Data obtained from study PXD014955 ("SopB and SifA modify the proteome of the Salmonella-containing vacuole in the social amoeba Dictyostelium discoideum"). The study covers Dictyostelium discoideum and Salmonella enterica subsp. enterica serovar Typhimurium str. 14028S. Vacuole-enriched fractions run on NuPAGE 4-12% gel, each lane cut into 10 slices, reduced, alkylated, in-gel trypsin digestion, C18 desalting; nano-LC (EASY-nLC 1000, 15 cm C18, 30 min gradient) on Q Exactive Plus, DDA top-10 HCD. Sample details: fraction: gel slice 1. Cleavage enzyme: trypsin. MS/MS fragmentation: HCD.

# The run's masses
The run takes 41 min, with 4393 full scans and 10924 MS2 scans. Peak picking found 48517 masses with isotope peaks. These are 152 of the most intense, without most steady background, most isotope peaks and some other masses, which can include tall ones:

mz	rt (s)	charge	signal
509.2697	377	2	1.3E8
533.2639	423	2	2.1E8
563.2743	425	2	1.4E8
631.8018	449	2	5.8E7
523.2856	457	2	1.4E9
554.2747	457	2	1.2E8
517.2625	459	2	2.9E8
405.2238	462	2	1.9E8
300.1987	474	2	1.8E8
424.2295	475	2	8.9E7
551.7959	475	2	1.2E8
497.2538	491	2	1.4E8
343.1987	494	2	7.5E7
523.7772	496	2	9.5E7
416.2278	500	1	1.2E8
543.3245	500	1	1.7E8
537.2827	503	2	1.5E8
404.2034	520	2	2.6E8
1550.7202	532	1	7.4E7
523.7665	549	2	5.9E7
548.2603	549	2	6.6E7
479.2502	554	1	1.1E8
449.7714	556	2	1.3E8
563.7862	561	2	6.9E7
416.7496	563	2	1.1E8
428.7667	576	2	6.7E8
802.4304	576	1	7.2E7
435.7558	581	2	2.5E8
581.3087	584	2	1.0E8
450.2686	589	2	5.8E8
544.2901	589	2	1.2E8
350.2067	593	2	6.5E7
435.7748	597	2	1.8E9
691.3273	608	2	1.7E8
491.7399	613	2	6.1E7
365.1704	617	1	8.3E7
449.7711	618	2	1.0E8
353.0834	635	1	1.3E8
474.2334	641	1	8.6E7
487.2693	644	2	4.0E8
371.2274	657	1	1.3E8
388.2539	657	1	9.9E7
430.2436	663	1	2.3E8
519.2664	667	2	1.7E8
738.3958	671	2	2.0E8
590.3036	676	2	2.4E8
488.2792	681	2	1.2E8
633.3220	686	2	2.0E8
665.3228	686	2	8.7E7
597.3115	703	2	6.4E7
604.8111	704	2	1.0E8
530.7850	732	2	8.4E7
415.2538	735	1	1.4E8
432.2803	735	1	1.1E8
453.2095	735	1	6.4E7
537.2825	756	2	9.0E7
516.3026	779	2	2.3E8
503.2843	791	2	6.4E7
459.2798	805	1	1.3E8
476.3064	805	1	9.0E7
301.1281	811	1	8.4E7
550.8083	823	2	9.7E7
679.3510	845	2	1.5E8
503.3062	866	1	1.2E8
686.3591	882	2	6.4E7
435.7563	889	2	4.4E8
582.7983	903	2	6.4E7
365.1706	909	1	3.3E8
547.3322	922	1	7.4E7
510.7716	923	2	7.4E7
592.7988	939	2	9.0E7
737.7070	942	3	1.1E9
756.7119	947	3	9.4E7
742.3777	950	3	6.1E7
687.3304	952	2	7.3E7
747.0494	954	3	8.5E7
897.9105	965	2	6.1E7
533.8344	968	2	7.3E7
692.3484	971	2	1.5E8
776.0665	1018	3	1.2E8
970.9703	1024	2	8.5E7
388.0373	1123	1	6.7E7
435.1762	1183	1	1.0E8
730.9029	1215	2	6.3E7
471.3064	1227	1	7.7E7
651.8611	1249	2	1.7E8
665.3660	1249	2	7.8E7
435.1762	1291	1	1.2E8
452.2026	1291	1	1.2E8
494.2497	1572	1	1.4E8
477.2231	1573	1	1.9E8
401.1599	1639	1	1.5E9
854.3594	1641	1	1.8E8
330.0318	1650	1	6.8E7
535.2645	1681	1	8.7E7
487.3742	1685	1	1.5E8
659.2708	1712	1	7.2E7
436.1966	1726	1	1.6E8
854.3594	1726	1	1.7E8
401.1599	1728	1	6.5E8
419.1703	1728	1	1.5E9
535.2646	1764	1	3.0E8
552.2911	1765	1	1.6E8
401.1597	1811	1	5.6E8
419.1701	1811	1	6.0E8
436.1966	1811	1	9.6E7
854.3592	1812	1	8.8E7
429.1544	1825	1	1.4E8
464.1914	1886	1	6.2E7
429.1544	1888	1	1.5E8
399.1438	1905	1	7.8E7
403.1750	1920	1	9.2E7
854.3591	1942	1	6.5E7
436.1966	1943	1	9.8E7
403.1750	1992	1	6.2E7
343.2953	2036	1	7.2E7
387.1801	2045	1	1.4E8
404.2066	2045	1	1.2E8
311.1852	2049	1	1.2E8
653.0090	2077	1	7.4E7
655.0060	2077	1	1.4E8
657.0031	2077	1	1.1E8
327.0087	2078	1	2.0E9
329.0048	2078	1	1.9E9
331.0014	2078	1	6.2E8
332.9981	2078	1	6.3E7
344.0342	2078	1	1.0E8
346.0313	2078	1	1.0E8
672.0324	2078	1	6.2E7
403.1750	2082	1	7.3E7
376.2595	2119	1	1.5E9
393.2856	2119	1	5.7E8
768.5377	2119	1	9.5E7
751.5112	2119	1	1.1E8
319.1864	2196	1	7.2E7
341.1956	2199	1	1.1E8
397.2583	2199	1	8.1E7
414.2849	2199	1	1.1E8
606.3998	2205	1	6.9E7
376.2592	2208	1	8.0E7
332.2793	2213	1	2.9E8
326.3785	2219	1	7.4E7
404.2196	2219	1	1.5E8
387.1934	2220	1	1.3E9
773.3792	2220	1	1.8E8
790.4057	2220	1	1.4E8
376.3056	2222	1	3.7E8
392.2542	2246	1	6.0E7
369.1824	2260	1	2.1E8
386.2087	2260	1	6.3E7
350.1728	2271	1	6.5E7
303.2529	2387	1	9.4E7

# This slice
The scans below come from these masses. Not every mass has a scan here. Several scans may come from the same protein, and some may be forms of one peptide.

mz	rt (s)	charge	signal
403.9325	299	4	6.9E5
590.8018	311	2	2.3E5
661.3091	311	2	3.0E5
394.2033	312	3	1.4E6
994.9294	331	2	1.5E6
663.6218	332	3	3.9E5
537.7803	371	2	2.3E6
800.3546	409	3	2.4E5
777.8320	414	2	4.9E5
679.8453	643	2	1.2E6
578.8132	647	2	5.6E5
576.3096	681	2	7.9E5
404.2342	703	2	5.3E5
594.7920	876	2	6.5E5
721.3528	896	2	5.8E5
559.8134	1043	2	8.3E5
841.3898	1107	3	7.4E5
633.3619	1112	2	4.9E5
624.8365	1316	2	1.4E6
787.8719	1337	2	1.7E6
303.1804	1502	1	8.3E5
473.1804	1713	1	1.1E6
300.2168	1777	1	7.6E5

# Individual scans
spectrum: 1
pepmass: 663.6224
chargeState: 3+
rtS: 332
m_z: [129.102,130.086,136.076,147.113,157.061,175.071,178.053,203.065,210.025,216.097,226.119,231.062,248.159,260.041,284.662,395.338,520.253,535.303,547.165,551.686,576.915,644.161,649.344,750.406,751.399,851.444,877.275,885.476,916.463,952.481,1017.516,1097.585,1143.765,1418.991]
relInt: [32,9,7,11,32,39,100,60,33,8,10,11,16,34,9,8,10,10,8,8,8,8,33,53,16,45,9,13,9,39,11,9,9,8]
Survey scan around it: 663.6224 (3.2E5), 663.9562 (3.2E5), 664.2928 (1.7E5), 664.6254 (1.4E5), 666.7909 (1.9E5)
Interpreted peaks:
- b2, 203.065
- y7, 750.406
- y8, 851.444
- y9, 952.481
- a2, 175.071
- y6, 649.344
- y1-H2O, 129.102
- y2, 248.159
- y1, 147.113
- int(DD), 231.062
- y5, 535.303
- y1-NH3, 130.086
- int(TN), 216.097
- b5, 547.165
Plausible peptides:
* SDDDNNSTSTTTTNTSVTK, 99%

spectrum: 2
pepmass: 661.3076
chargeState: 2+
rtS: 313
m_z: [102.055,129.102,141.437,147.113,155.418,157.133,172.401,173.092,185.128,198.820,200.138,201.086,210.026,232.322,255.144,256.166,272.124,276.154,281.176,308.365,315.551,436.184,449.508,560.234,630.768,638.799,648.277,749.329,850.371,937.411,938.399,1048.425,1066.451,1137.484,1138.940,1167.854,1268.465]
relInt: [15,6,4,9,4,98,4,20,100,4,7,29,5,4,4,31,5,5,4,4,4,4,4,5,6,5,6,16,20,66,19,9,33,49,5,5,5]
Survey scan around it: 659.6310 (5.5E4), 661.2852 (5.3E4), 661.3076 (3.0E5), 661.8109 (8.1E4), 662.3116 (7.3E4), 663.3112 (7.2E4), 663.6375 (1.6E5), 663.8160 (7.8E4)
Interpreted peaks:
- b2, 185.128
- a2, 157.133
- y8, 937.411
- y10, 1137.484
- y9, 1066.451
- b3, 256.166
- int(AE), 201.086
- y7, 850.371
- int(AE-CO), 173.092
- y6, 749.329
- imm(E), 102.055
- y1, 147.113
- y5, 648.277
- y1-H2O, 129.102
- y10-H2O++, 560.234
- y2, 276.154
Plausible peptides:
* ALAESTTNEEEK, 99%

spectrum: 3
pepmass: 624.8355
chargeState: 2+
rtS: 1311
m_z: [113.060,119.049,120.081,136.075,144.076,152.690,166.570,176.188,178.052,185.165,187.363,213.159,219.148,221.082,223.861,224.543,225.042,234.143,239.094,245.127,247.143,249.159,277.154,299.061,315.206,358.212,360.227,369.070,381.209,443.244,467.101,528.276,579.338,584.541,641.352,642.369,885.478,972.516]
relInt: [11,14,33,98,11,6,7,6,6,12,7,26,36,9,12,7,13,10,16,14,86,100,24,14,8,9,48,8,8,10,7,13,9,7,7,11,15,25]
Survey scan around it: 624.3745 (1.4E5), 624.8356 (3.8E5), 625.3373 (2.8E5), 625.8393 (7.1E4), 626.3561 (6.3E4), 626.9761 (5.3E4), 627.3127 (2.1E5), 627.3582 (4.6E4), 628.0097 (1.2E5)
Interpreted peaks:
- a2, 249.159
- imm(Y), 136.075
- imm(F), 120.081
- y8, 972.516
- b2, 277.154
- y7, 885.478
- int(PF), 245.127
- y4, 528.276
- y7++, 443.244
- y2, 234.143
- int(PFI), 358.212
- y3, 381.209
Plausible peptides:
* YLSPFIFFSK, 98%

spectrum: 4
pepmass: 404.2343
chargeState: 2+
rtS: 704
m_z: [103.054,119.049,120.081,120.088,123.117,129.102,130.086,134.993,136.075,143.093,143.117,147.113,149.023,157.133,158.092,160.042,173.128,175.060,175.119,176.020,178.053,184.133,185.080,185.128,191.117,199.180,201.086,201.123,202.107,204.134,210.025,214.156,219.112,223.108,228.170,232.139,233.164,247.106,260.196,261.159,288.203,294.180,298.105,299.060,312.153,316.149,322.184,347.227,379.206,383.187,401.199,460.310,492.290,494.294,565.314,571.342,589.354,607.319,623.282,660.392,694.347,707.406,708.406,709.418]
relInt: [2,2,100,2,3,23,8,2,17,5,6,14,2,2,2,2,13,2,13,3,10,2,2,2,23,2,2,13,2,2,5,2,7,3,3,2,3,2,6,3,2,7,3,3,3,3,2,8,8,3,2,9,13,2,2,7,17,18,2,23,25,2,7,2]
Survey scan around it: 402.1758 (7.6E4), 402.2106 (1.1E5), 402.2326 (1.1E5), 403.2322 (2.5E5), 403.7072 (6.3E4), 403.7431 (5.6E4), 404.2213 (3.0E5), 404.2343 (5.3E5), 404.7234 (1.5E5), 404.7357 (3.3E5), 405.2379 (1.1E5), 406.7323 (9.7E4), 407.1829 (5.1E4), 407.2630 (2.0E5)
Interpreted peaks:
- imm(F), 120.081
- a2, 191.117
- y1-H2O, 129.102
- y6, 660.392
- y5, 589.354
- y1, 147.113
- int(LS), 201.123
- int(LS-CO), 173.128
- y4, 460.310
- y1-NH3, 130.086
- y3, 347.227
- b2, 219.112
- y5-H2O, 571.342
- y2, 260.196
- int(AELS), 401.199
- int(AE), 201.086
- y6-NH3++, 322.184
Plausible peptides:
* FAELSLK, 99%

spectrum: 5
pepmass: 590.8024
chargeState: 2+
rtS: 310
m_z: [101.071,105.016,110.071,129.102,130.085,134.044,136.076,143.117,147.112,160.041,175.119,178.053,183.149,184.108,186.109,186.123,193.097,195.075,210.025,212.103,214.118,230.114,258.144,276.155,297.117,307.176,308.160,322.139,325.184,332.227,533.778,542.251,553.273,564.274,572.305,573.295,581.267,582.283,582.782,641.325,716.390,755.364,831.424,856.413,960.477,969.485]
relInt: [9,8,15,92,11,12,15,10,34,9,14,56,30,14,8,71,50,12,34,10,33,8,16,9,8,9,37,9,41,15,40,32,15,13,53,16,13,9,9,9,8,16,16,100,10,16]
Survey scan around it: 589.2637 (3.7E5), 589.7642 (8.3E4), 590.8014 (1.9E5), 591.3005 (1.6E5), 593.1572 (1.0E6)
Interpreted peaks:
- y7, 856.413
- y1-H2O, 129.102
- int(NV-CO), 186.123
- b3, 325.184
- y9++, 533.778
- b3-NH3, 308.160
- y1, 147.112
- int(NV), 214.118
- y4, 542.251
- y8, 969.485
- y2-H2O, 258.144
- y6, 755.364
- imm(H), 110.071
- a2, 184.108
- b2-NH3, 195.075
- y1-NH3, 130.085
- b2, 212.103
- y2, 276.155
- precursor-NH3++ M+1, 582.782
- b3-H2O, 307.176
- precursor-NH3++, 582.283
- y5, 641.325
Plausible peptides:
* NPITNVHEEK, 99%

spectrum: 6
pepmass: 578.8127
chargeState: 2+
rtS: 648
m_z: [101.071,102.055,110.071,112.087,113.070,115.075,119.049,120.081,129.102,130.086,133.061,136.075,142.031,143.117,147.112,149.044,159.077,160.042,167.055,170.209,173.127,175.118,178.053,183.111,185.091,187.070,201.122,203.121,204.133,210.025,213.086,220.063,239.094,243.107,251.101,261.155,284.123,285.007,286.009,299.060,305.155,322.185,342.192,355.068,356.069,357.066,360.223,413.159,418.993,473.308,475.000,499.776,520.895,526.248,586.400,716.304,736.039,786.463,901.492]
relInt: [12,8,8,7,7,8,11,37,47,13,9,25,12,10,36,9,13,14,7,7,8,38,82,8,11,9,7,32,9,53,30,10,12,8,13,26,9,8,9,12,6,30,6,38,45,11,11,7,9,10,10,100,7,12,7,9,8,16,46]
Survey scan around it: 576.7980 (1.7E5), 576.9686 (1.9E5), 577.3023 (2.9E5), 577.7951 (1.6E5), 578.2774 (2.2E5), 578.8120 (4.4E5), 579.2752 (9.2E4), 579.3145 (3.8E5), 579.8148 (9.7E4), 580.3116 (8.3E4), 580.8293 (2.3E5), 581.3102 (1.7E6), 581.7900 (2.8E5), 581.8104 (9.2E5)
Interpreted peaks:
- y10++, 499.776
- y1-H2O, 129.102
- y9, 901.492
- y1, 147.112
- y3, 261.155
- y8, 786.463
- b2, 159.077
- y1-NH3, 130.086
- int(PDAEI), 526.248
- y4, 360.223
- y5, 473.308
- y2, 204.133
- int(PDA), 284.123
- imm(E), 102.055
- y6, 586.400
Plausible peptides:
* ASPDAEIIVGGK, 99%

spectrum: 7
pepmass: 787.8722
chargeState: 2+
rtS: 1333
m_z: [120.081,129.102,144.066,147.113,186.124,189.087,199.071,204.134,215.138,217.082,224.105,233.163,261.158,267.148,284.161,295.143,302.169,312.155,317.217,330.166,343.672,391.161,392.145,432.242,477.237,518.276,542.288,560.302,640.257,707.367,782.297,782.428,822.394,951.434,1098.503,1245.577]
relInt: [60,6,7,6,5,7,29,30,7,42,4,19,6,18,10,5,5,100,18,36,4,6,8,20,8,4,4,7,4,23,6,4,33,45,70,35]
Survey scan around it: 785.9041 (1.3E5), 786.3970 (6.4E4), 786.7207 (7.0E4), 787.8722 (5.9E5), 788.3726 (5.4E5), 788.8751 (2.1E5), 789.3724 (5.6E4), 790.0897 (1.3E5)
Interpreted peaks:
- b3-H2O, 312.155
- y9, 1098.503
- imm(F), 120.081
- y8, 951.434
- b2, 217.082
- b3, 330.166
- y10, 1245.577
- y7, 822.394
- y2, 204.134
- b2-H2O, 199.071
- y6, 707.367
- y4, 432.242
- int(LF-CO), 233.163
- y3, 317.217
- int(FF-CO), 267.148
- b4, 477.237
- int(FED), 392.145
- y5, 560.302
- a2, 189.087
- int(TL), 215.138
- int(LF), 261.158
- y1, 147.113
- int(DFQ), 391.161
- y1-H2O, 129.102
- int(FF), 295.143
- y2-H2O, 186.124
- a3, 302.169
- y5-H2O, 542.288
Plausible peptides:
* DTLFFEDFQDLGK, 99%

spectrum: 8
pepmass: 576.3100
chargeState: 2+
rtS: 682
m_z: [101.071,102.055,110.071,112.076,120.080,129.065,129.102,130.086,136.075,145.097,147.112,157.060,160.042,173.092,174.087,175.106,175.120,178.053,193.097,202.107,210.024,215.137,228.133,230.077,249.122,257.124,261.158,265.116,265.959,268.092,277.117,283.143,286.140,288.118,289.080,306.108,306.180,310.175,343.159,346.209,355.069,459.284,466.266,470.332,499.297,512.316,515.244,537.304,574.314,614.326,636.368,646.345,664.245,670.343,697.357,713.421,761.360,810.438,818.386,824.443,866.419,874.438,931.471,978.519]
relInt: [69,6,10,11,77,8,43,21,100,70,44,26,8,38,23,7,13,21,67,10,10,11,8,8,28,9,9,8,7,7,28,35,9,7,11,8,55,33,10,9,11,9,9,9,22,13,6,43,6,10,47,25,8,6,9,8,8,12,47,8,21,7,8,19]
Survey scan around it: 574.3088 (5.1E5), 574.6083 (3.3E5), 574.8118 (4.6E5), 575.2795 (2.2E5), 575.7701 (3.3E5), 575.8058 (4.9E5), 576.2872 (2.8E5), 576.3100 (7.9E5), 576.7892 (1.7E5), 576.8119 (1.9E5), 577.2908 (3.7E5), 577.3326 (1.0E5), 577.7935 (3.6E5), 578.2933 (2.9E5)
Interpreted peaks:
- imm(Y), 136.075
- a2, 145.097
- y6, 636.368
- y1, 147.112
- y1-H2O, 129.102
- y5, 537.304
- b2, 173.092
- y2, 310.175
- y1-NH3, 130.086
- y9, 978.519
- int(DNL), 343.159
- y4, 466.266
- int(VAG), 228.133
- b3, 288.118
- b5, 515.244
Plausible peptides:
* TADNLVAGVYK with an M+1 precursor, 99%

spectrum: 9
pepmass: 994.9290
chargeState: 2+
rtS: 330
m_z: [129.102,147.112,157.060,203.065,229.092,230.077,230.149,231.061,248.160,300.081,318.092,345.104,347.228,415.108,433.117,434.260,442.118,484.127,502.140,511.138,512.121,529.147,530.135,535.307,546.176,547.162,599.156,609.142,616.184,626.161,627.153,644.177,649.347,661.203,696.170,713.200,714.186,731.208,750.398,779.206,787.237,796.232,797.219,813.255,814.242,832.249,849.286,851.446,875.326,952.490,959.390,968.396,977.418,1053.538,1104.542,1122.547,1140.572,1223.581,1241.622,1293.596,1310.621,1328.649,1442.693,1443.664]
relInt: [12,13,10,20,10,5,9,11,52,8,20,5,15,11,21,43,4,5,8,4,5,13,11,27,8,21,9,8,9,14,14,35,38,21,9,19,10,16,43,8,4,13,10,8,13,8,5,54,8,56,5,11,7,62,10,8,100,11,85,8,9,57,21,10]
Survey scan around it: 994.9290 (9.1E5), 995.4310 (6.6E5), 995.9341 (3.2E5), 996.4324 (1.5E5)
Same neutral mass as scan 1, in a different charge state and at about the same time. Recurring here: that scan's b5, y1, y2, y5, y6, y7, y8 and y9.
Interpreted peaks:
- y11, 1140.572
- y12, 1241.622
- y10, 1053.538
- y13, 1328.649
- y9, 952.490
- y8, 851.446
- y2, 248.160
- y4, 434.260
- y7, 750.398
- y6, 649.347
- b6-NH3, 644.177
- y5, 535.307
- y14, 1442.693
- b4, 433.117
- b5, 547.162
- b6, 661.203
- b2, 203.065
- b3, 318.092
- b7-NH3, 731.208
- y3, 347.228
- b5-H2O, 529.147
- y1, 147.112
- y1-H2O, 129.102
- b5-NH3, 530.135
- int(DD), 231.061
- b4-H2O, 415.108
- int(NN), 229.092
- y2-H2O, 230.149
- b3-H2O, 300.081
- b8-NH3, 832.249
- int(DDN), 345.104
- int(DN), 230.077
- b8, 849.286
Plausible peptides:
* SDDDNNSTSTTTTNTSVTK, 99%

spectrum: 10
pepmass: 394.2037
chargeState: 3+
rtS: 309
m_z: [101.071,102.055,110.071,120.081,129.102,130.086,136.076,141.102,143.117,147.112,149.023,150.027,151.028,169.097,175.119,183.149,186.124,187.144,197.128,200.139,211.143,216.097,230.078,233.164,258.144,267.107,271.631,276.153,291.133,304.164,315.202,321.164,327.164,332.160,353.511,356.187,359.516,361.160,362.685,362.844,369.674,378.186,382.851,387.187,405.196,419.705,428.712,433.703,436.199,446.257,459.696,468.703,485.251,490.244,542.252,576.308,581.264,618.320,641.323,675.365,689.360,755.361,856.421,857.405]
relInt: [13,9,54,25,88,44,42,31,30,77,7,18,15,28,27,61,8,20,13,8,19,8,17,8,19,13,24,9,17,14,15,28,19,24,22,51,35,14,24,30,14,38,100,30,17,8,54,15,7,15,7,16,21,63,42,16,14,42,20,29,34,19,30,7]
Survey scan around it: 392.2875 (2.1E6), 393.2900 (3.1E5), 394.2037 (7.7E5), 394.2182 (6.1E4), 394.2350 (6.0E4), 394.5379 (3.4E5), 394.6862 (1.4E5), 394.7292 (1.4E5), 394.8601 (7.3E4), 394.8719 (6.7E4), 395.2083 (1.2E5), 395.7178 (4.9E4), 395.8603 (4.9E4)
Same neutral mass as scan 5, at another charge and at about the same time. Shared peaks include scan 5's y1, y2, y4, y5, y6 and y7.
Interpreted peaks:
- y1-H2O, 129.102
- y1, 147.112
- y7++, 428.712
- imm(H), 110.071
- y9+++, 356.187
- y1-NH3, 130.086
- y4, 542.252
- y6++, 378.186
- y7, 856.421
- y3-H2O, 387.187
- y5++, 321.164
- y4++, 271.631
- y8++, 485.251
- y5, 641.323
- y6, 755.361
- y2-H2O, 258.144
- y3, 405.196
- y6-NH3++, 369.674
- imm(E), 102.055
- y2, 276.153
- y7-H2O++, 419.705
Plausible peptides:
* NPITNVHEEK, 99%

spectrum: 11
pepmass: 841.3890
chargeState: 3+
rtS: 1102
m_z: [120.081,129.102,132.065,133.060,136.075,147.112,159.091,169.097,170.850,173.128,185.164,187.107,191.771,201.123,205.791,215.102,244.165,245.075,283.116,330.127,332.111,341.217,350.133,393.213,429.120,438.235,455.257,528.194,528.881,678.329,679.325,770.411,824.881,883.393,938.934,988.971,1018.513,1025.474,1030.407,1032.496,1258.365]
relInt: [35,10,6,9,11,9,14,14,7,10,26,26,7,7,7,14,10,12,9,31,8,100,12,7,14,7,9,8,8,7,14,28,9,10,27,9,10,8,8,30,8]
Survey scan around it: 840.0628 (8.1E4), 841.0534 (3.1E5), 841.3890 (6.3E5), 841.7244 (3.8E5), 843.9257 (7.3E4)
Interpreted peaks:
- y3, 341.217
- imm(F), 120.081
- b3, 330.127
- y7, 770.411
- y17++, 938.934
- a2, 187.107
- y12++, 679.325
- b2, 215.102
- int(PA), 169.097
- int(DSF), 350.133
- int(DE), 245.075
- y2, 244.165
- y9, 1018.513
- y1-H2O, 129.102
- y4, 455.257
- y15++, 824.881
- y1, 147.112
- b5-H2O, 528.194
- y4-NH3, 438.235
Plausible peptides:
* VDDESVLDGSFHDSFTPAFNPPK with an M+1 precursor, 90%

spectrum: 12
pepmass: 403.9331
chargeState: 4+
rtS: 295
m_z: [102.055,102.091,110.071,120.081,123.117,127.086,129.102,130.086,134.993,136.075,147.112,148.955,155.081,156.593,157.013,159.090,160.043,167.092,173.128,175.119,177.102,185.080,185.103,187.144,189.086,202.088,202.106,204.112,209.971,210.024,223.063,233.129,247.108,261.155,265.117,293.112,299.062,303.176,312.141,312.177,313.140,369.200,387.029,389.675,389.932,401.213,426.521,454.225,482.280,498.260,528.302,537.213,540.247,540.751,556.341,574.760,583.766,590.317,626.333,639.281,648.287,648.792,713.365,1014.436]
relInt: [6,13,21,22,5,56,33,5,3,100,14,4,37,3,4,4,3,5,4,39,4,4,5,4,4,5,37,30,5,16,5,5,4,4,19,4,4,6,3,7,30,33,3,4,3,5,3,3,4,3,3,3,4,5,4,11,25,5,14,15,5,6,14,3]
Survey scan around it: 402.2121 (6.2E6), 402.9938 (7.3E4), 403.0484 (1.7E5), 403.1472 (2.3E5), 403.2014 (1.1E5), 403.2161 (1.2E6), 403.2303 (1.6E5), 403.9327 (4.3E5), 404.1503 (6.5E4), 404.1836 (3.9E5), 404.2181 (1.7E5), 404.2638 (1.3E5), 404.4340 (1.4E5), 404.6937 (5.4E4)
Interpreted peaks:
- imm(Y), 136.075
- a2, 127.086
- y1, 175.119
- b2, 155.081
- y3, 369.200
- y12++, 583.766
- imm(H), 110.071
- int(YE-CO), 265.117
- y13-H2O++, 639.281
- y7, 713.365
- y6, 626.333
- y12-H2O++, 574.760
- y2, 312.177
- y13++ M+1, 648.792
- imm(E), 102.055
- y13++, 648.287
- y4-NH3++, 233.129
- y3++, 185.103
- y11++ M+1, 540.751
- y11++, 540.247
- y15++++, 389.675
- int(YE), 293.112
- y4, 482.280
- y9++, 454.225
- y2++, 156.593
Plausible peptides:
* GPYESGS[Formyl]GHSSGLGHR, 80%
* GPYES[Formyl]GSGHSSGLGHR, 10%
The site of the modification is ambiguous.

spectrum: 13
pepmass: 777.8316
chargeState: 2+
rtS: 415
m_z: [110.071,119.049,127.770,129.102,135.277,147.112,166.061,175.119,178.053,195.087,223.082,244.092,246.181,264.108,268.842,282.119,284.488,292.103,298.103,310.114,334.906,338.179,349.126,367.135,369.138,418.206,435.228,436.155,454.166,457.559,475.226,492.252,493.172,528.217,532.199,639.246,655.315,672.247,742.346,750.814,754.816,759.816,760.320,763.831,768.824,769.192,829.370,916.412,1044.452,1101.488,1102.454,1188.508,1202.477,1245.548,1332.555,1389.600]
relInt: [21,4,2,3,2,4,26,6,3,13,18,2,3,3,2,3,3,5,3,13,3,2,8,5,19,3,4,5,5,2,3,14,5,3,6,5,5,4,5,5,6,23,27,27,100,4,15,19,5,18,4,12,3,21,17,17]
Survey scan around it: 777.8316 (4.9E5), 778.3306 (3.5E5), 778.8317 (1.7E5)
Interpreted peaks:
- precursor-H2O++, 768.824
- b1, 166.061
- y12, 1245.548
- imm(H), 110.071
- y8, 916.412
- b2, 223.082
- y10, 1101.488
- y14, 1389.600
- y13, 1332.555
- y7, 829.370
- y4, 492.252
- a2, 195.087
- b3, 310.114
- y11, 1188.508
- b4-H2O, 349.126
- y1, 175.119
- b11++, 532.199
- b7, 639.246
- b5, 454.166
- b6-H2O, 493.172
- y5, 655.315
- b3-H2O, 292.103
- y6, 742.346
- b4, 367.135
- b5-H2O, 436.155
- y9, 1044.452
- y3, 435.228
- a3, 282.119
- y4-NH3, 475.226
- y3-NH3, 418.206
- y2, 338.179
Plausible peptides:
* [Formyl]-HGSGSGQSSSYGPYR, 90%

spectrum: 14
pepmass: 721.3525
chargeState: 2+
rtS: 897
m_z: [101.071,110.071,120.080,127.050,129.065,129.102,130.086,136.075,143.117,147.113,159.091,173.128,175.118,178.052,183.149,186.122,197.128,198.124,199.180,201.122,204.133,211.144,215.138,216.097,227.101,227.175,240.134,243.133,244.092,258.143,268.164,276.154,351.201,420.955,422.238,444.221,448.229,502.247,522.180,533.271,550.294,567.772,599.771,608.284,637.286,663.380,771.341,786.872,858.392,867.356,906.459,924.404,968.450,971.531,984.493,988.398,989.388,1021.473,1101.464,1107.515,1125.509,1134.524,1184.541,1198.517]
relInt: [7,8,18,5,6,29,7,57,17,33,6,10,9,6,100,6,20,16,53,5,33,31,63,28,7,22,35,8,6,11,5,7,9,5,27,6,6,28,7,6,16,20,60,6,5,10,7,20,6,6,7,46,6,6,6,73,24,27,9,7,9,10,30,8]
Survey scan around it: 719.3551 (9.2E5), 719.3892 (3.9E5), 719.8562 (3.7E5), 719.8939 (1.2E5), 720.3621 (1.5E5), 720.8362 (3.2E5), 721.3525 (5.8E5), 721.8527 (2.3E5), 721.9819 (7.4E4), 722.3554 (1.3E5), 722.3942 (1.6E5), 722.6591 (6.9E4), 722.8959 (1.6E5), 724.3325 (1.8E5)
Interpreted peaks:
- imm(Y), 136.075
- b3-H2O, 240.134
- y1, 147.113
- y2, 204.133
- y10, 1184.541
- y1-H2O, 129.102
- y9-H2O++, 502.247
- y4, 422.238
- imm(F), 120.080
- y5, 550.294
- b3, 258.143
- y6, 663.380
- y3, 351.201
- int(YDNE), 522.180
- y1-NH3, 130.086
- imm(Q), 101.071
- y8, 906.459
- y5-NH3, 533.271
- y2-H2O, 186.122
- b2-H2O, 127.050
Plausible peptides:
* GSIYDNEIQAFGK, 99%

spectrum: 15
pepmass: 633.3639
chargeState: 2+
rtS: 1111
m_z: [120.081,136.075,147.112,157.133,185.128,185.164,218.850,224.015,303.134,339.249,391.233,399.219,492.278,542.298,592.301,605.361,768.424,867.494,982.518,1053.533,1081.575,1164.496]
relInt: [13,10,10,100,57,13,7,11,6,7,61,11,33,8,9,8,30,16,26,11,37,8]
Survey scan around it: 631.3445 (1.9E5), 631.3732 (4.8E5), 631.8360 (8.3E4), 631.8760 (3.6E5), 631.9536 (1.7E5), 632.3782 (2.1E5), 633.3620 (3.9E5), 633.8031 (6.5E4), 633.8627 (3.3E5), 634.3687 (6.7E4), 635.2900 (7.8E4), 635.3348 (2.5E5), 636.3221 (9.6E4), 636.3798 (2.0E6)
Interpreted peaks:
- a2, 157.133
- y3, 391.233
- b2, 185.128
- y9, 1081.575
- y4, 492.278
- y6, 768.424
- y8, 982.518
- y7, 867.494
- imm(F), 120.081
- b4, 399.219
- imm(Y), 136.075
- y1, 147.112
- y5, 605.361
Plausible peptides:
* AIVDVYLTPFK, 90%

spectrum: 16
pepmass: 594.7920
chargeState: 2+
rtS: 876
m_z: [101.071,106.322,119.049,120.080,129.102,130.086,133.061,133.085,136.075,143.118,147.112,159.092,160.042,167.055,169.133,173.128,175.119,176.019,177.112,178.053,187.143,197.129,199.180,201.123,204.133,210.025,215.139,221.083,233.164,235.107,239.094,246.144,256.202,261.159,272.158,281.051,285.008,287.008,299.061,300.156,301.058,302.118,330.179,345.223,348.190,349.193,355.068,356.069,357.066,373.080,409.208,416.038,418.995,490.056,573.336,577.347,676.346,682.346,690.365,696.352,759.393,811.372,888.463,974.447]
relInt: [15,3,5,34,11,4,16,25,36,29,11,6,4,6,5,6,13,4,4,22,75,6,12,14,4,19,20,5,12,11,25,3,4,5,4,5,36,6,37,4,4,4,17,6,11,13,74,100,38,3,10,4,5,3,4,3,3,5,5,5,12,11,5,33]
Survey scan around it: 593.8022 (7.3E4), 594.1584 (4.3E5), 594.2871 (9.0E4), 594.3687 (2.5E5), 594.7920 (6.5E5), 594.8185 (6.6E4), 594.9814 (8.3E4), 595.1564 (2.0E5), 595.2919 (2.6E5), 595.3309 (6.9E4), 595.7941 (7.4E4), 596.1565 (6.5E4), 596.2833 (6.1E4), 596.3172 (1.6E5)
Interpreted peaks:
- a2, 187.143
- imm(Y), 136.075
- imm(F), 120.080
- y8, 974.447
- b2, 215.139
- int(SIF-H2O), 330.179
- y7, 811.372
- int(SIF), 348.190
- y1, 147.112
- y1-H2O, 129.102
- y3, 409.208
- b2-H2O, 197.129
- y6, 696.352
- y1-NH3, 130.086
Plausible peptides:
* TLYDSSIFDK, 75%

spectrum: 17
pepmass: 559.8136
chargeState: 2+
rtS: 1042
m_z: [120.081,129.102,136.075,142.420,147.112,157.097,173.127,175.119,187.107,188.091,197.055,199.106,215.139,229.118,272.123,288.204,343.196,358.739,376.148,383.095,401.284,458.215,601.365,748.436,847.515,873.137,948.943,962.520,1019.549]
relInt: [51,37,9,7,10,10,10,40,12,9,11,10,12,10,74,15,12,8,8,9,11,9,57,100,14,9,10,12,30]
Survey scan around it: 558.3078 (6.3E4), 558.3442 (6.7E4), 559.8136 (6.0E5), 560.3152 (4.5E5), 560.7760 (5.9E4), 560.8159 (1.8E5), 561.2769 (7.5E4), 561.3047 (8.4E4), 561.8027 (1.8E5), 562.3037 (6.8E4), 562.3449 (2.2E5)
Interpreted peaks:
- y6, 748.436
- b3, 272.123
- y5, 601.365
- imm(F), 120.081
- y1, 175.119
- a2, 129.102
- y9, 1019.549
- y2, 288.204
- y7, 847.515
- y8, 962.520
- y3, 401.284
- b2, 157.097
Plausible peptides:
* VGDVFAEIIR, 99%

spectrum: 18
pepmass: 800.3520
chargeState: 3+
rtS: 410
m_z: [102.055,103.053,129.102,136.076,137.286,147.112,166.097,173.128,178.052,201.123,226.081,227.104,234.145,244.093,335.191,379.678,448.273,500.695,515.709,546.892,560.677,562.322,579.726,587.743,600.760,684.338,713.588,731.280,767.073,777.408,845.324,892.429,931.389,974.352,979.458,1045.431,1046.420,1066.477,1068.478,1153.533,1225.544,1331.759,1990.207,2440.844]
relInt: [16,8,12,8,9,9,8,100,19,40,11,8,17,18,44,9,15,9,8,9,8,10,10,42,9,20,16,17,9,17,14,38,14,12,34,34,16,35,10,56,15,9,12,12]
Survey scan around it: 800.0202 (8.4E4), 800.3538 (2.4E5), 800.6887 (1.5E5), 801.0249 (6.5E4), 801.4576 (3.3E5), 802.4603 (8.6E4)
Interpreted peaks:
- a2, 173.128
- y11, 1153.533
- y3, 335.191
- b10++, 587.743
- b2, 201.123
- y8, 892.429
- b9, 1045.431
- y9, 979.458
- int(EN), 244.093
- y7, 777.408
- y2, 234.145
- imm(E), 102.055
- y4, 448.273
- b8, 931.389
- y1-H2O, 129.102
- int(EN-H2O), 226.081
- y5, 562.322
- y1, 147.112
Plausible peptides:
* SINKDEDENEASSSDTNNITSK with an M+1 precursor, 90%
* SINKDEDEN[Deamidated]EASSSDTNNITSK, 5%
Either deamidation, or the instrument picked a heavier isotope.

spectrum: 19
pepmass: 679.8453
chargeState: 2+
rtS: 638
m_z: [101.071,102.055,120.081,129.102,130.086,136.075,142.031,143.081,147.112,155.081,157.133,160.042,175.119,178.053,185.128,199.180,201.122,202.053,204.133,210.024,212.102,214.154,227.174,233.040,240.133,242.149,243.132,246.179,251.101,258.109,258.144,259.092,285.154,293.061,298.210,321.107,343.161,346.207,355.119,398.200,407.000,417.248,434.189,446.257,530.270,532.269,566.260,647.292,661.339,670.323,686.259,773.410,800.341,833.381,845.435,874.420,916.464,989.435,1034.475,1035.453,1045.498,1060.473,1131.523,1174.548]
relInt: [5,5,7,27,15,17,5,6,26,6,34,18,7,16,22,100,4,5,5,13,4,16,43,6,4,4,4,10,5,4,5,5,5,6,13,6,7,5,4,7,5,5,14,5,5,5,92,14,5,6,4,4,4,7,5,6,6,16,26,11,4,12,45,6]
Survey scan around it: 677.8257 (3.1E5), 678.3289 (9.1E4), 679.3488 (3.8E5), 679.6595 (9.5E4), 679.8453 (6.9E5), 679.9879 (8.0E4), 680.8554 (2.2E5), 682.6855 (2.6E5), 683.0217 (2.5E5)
Interpreted peaks:
- a2, 199.180
- y11++, 566.260
- y11, 1131.523
- b2, 227.174
- int(IA-CO), 157.133
- y1-H2O, 129.102
- y1, 147.112
- int(IA), 185.128
- y9, 989.435
- y1-NH3, 130.086
- y6, 647.292
- b3, 298.210
- y10, 1060.473
- int(DNL), 343.161
- y8, 874.420
- int(AA), 143.081
- y3, 346.207
- imm(Q), 101.071
- y2-NH3, 258.144
- y4, 417.248
- y5, 532.269
- int(AAD), 258.109
Plausible peptides:
* LIAADNLDDAAQK with an M+1 precursor, 90%

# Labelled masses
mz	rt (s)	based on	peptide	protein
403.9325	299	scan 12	GPYESGS[Formyl]GHSSGLGHR (site uncertain)	HRNR of Homo sapiens, a contaminant
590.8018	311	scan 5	NPITNVHEEK	cnxA
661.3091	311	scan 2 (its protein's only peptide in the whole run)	ALAESTTNEEEK	redB (rests on one peptide)
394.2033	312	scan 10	NPITNVHEEK	cnxA
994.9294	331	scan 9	SDDDNNSTSTTTTNTSVTK	cnxA
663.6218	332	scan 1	SDDDNNSTSTTTTNTSVTK	cnxA
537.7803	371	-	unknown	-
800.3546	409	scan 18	SINKDEDENEASSSDTNNITSK with an M+1 precursor	gxcG
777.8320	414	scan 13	[Formyl]-HGSGSGQSSSYGPYR	HRNR of Homo sapiens, a contaminant
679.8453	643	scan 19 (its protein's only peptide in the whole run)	LIAADNLDDAAQK with an M+1 precursor	scsC (rests on one peptide)
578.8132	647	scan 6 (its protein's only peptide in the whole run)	ASPDAEIIVGGK	DDB_G0283293 (rests on one peptide)
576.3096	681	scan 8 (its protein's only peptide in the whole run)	TADNLVAGVYK with an M+1 precursor	DDB_G0283293 (rests on one peptide)
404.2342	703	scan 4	FAELSLK	DDB_G0286969
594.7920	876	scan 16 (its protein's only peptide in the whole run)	TLYDSSIFDK (uncertain)	Aminopeptidase (Q557I4), if the peptide is right (rests on one peptide)
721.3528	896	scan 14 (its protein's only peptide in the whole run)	GSIYDNEIQAFGK	DUF202 domain-containing protein (Q54ZD5) (rests on one peptide)
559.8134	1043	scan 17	VGDVFAEIIR	Uncharacterized protein (Q54BI8)
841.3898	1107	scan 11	VDDESVLDGSFHDSFTPAFNPPK with an M+1 precursor	cnxA
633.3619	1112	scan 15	AIVDVYLTPFK	gxcG
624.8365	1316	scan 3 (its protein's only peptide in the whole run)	YLSPFIFFSK	nhp6 (rests on one peptide)
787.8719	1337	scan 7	DTLFFEDFQDLGK	cnxA
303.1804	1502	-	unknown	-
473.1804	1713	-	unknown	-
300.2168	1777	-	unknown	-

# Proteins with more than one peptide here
- Scans 1, 5, 7, 9, 10 and 11: 4 peptides of Calnexin (cnxA, Q55BA8). These scans cover residues 25-37, 158-167, 198-220 and 479-497 of its 536 residues.
- Scans 6 and 8: 2 peptides of Delta-1-pyrroline-5-carboxylate dehydrogenase, mitochondrial (DDB_G0283293, Q54RA2). These scans cover residues 288-298 and 400-411 of its 558 residues.
- Scans 12 and 13: 2 peptides of Hornerin (HRNR, Q86YZ3, Homo sapiens), a common contaminant. These scans cover residues 1014-1028 and 1038-1053 of its 2850 residues.
- Scans 15 and 18: 2 peptides of DH domain-containing protein (gxcG, Q54T65). These scans cover residues 55-76 and 318-328 of its 639 residues.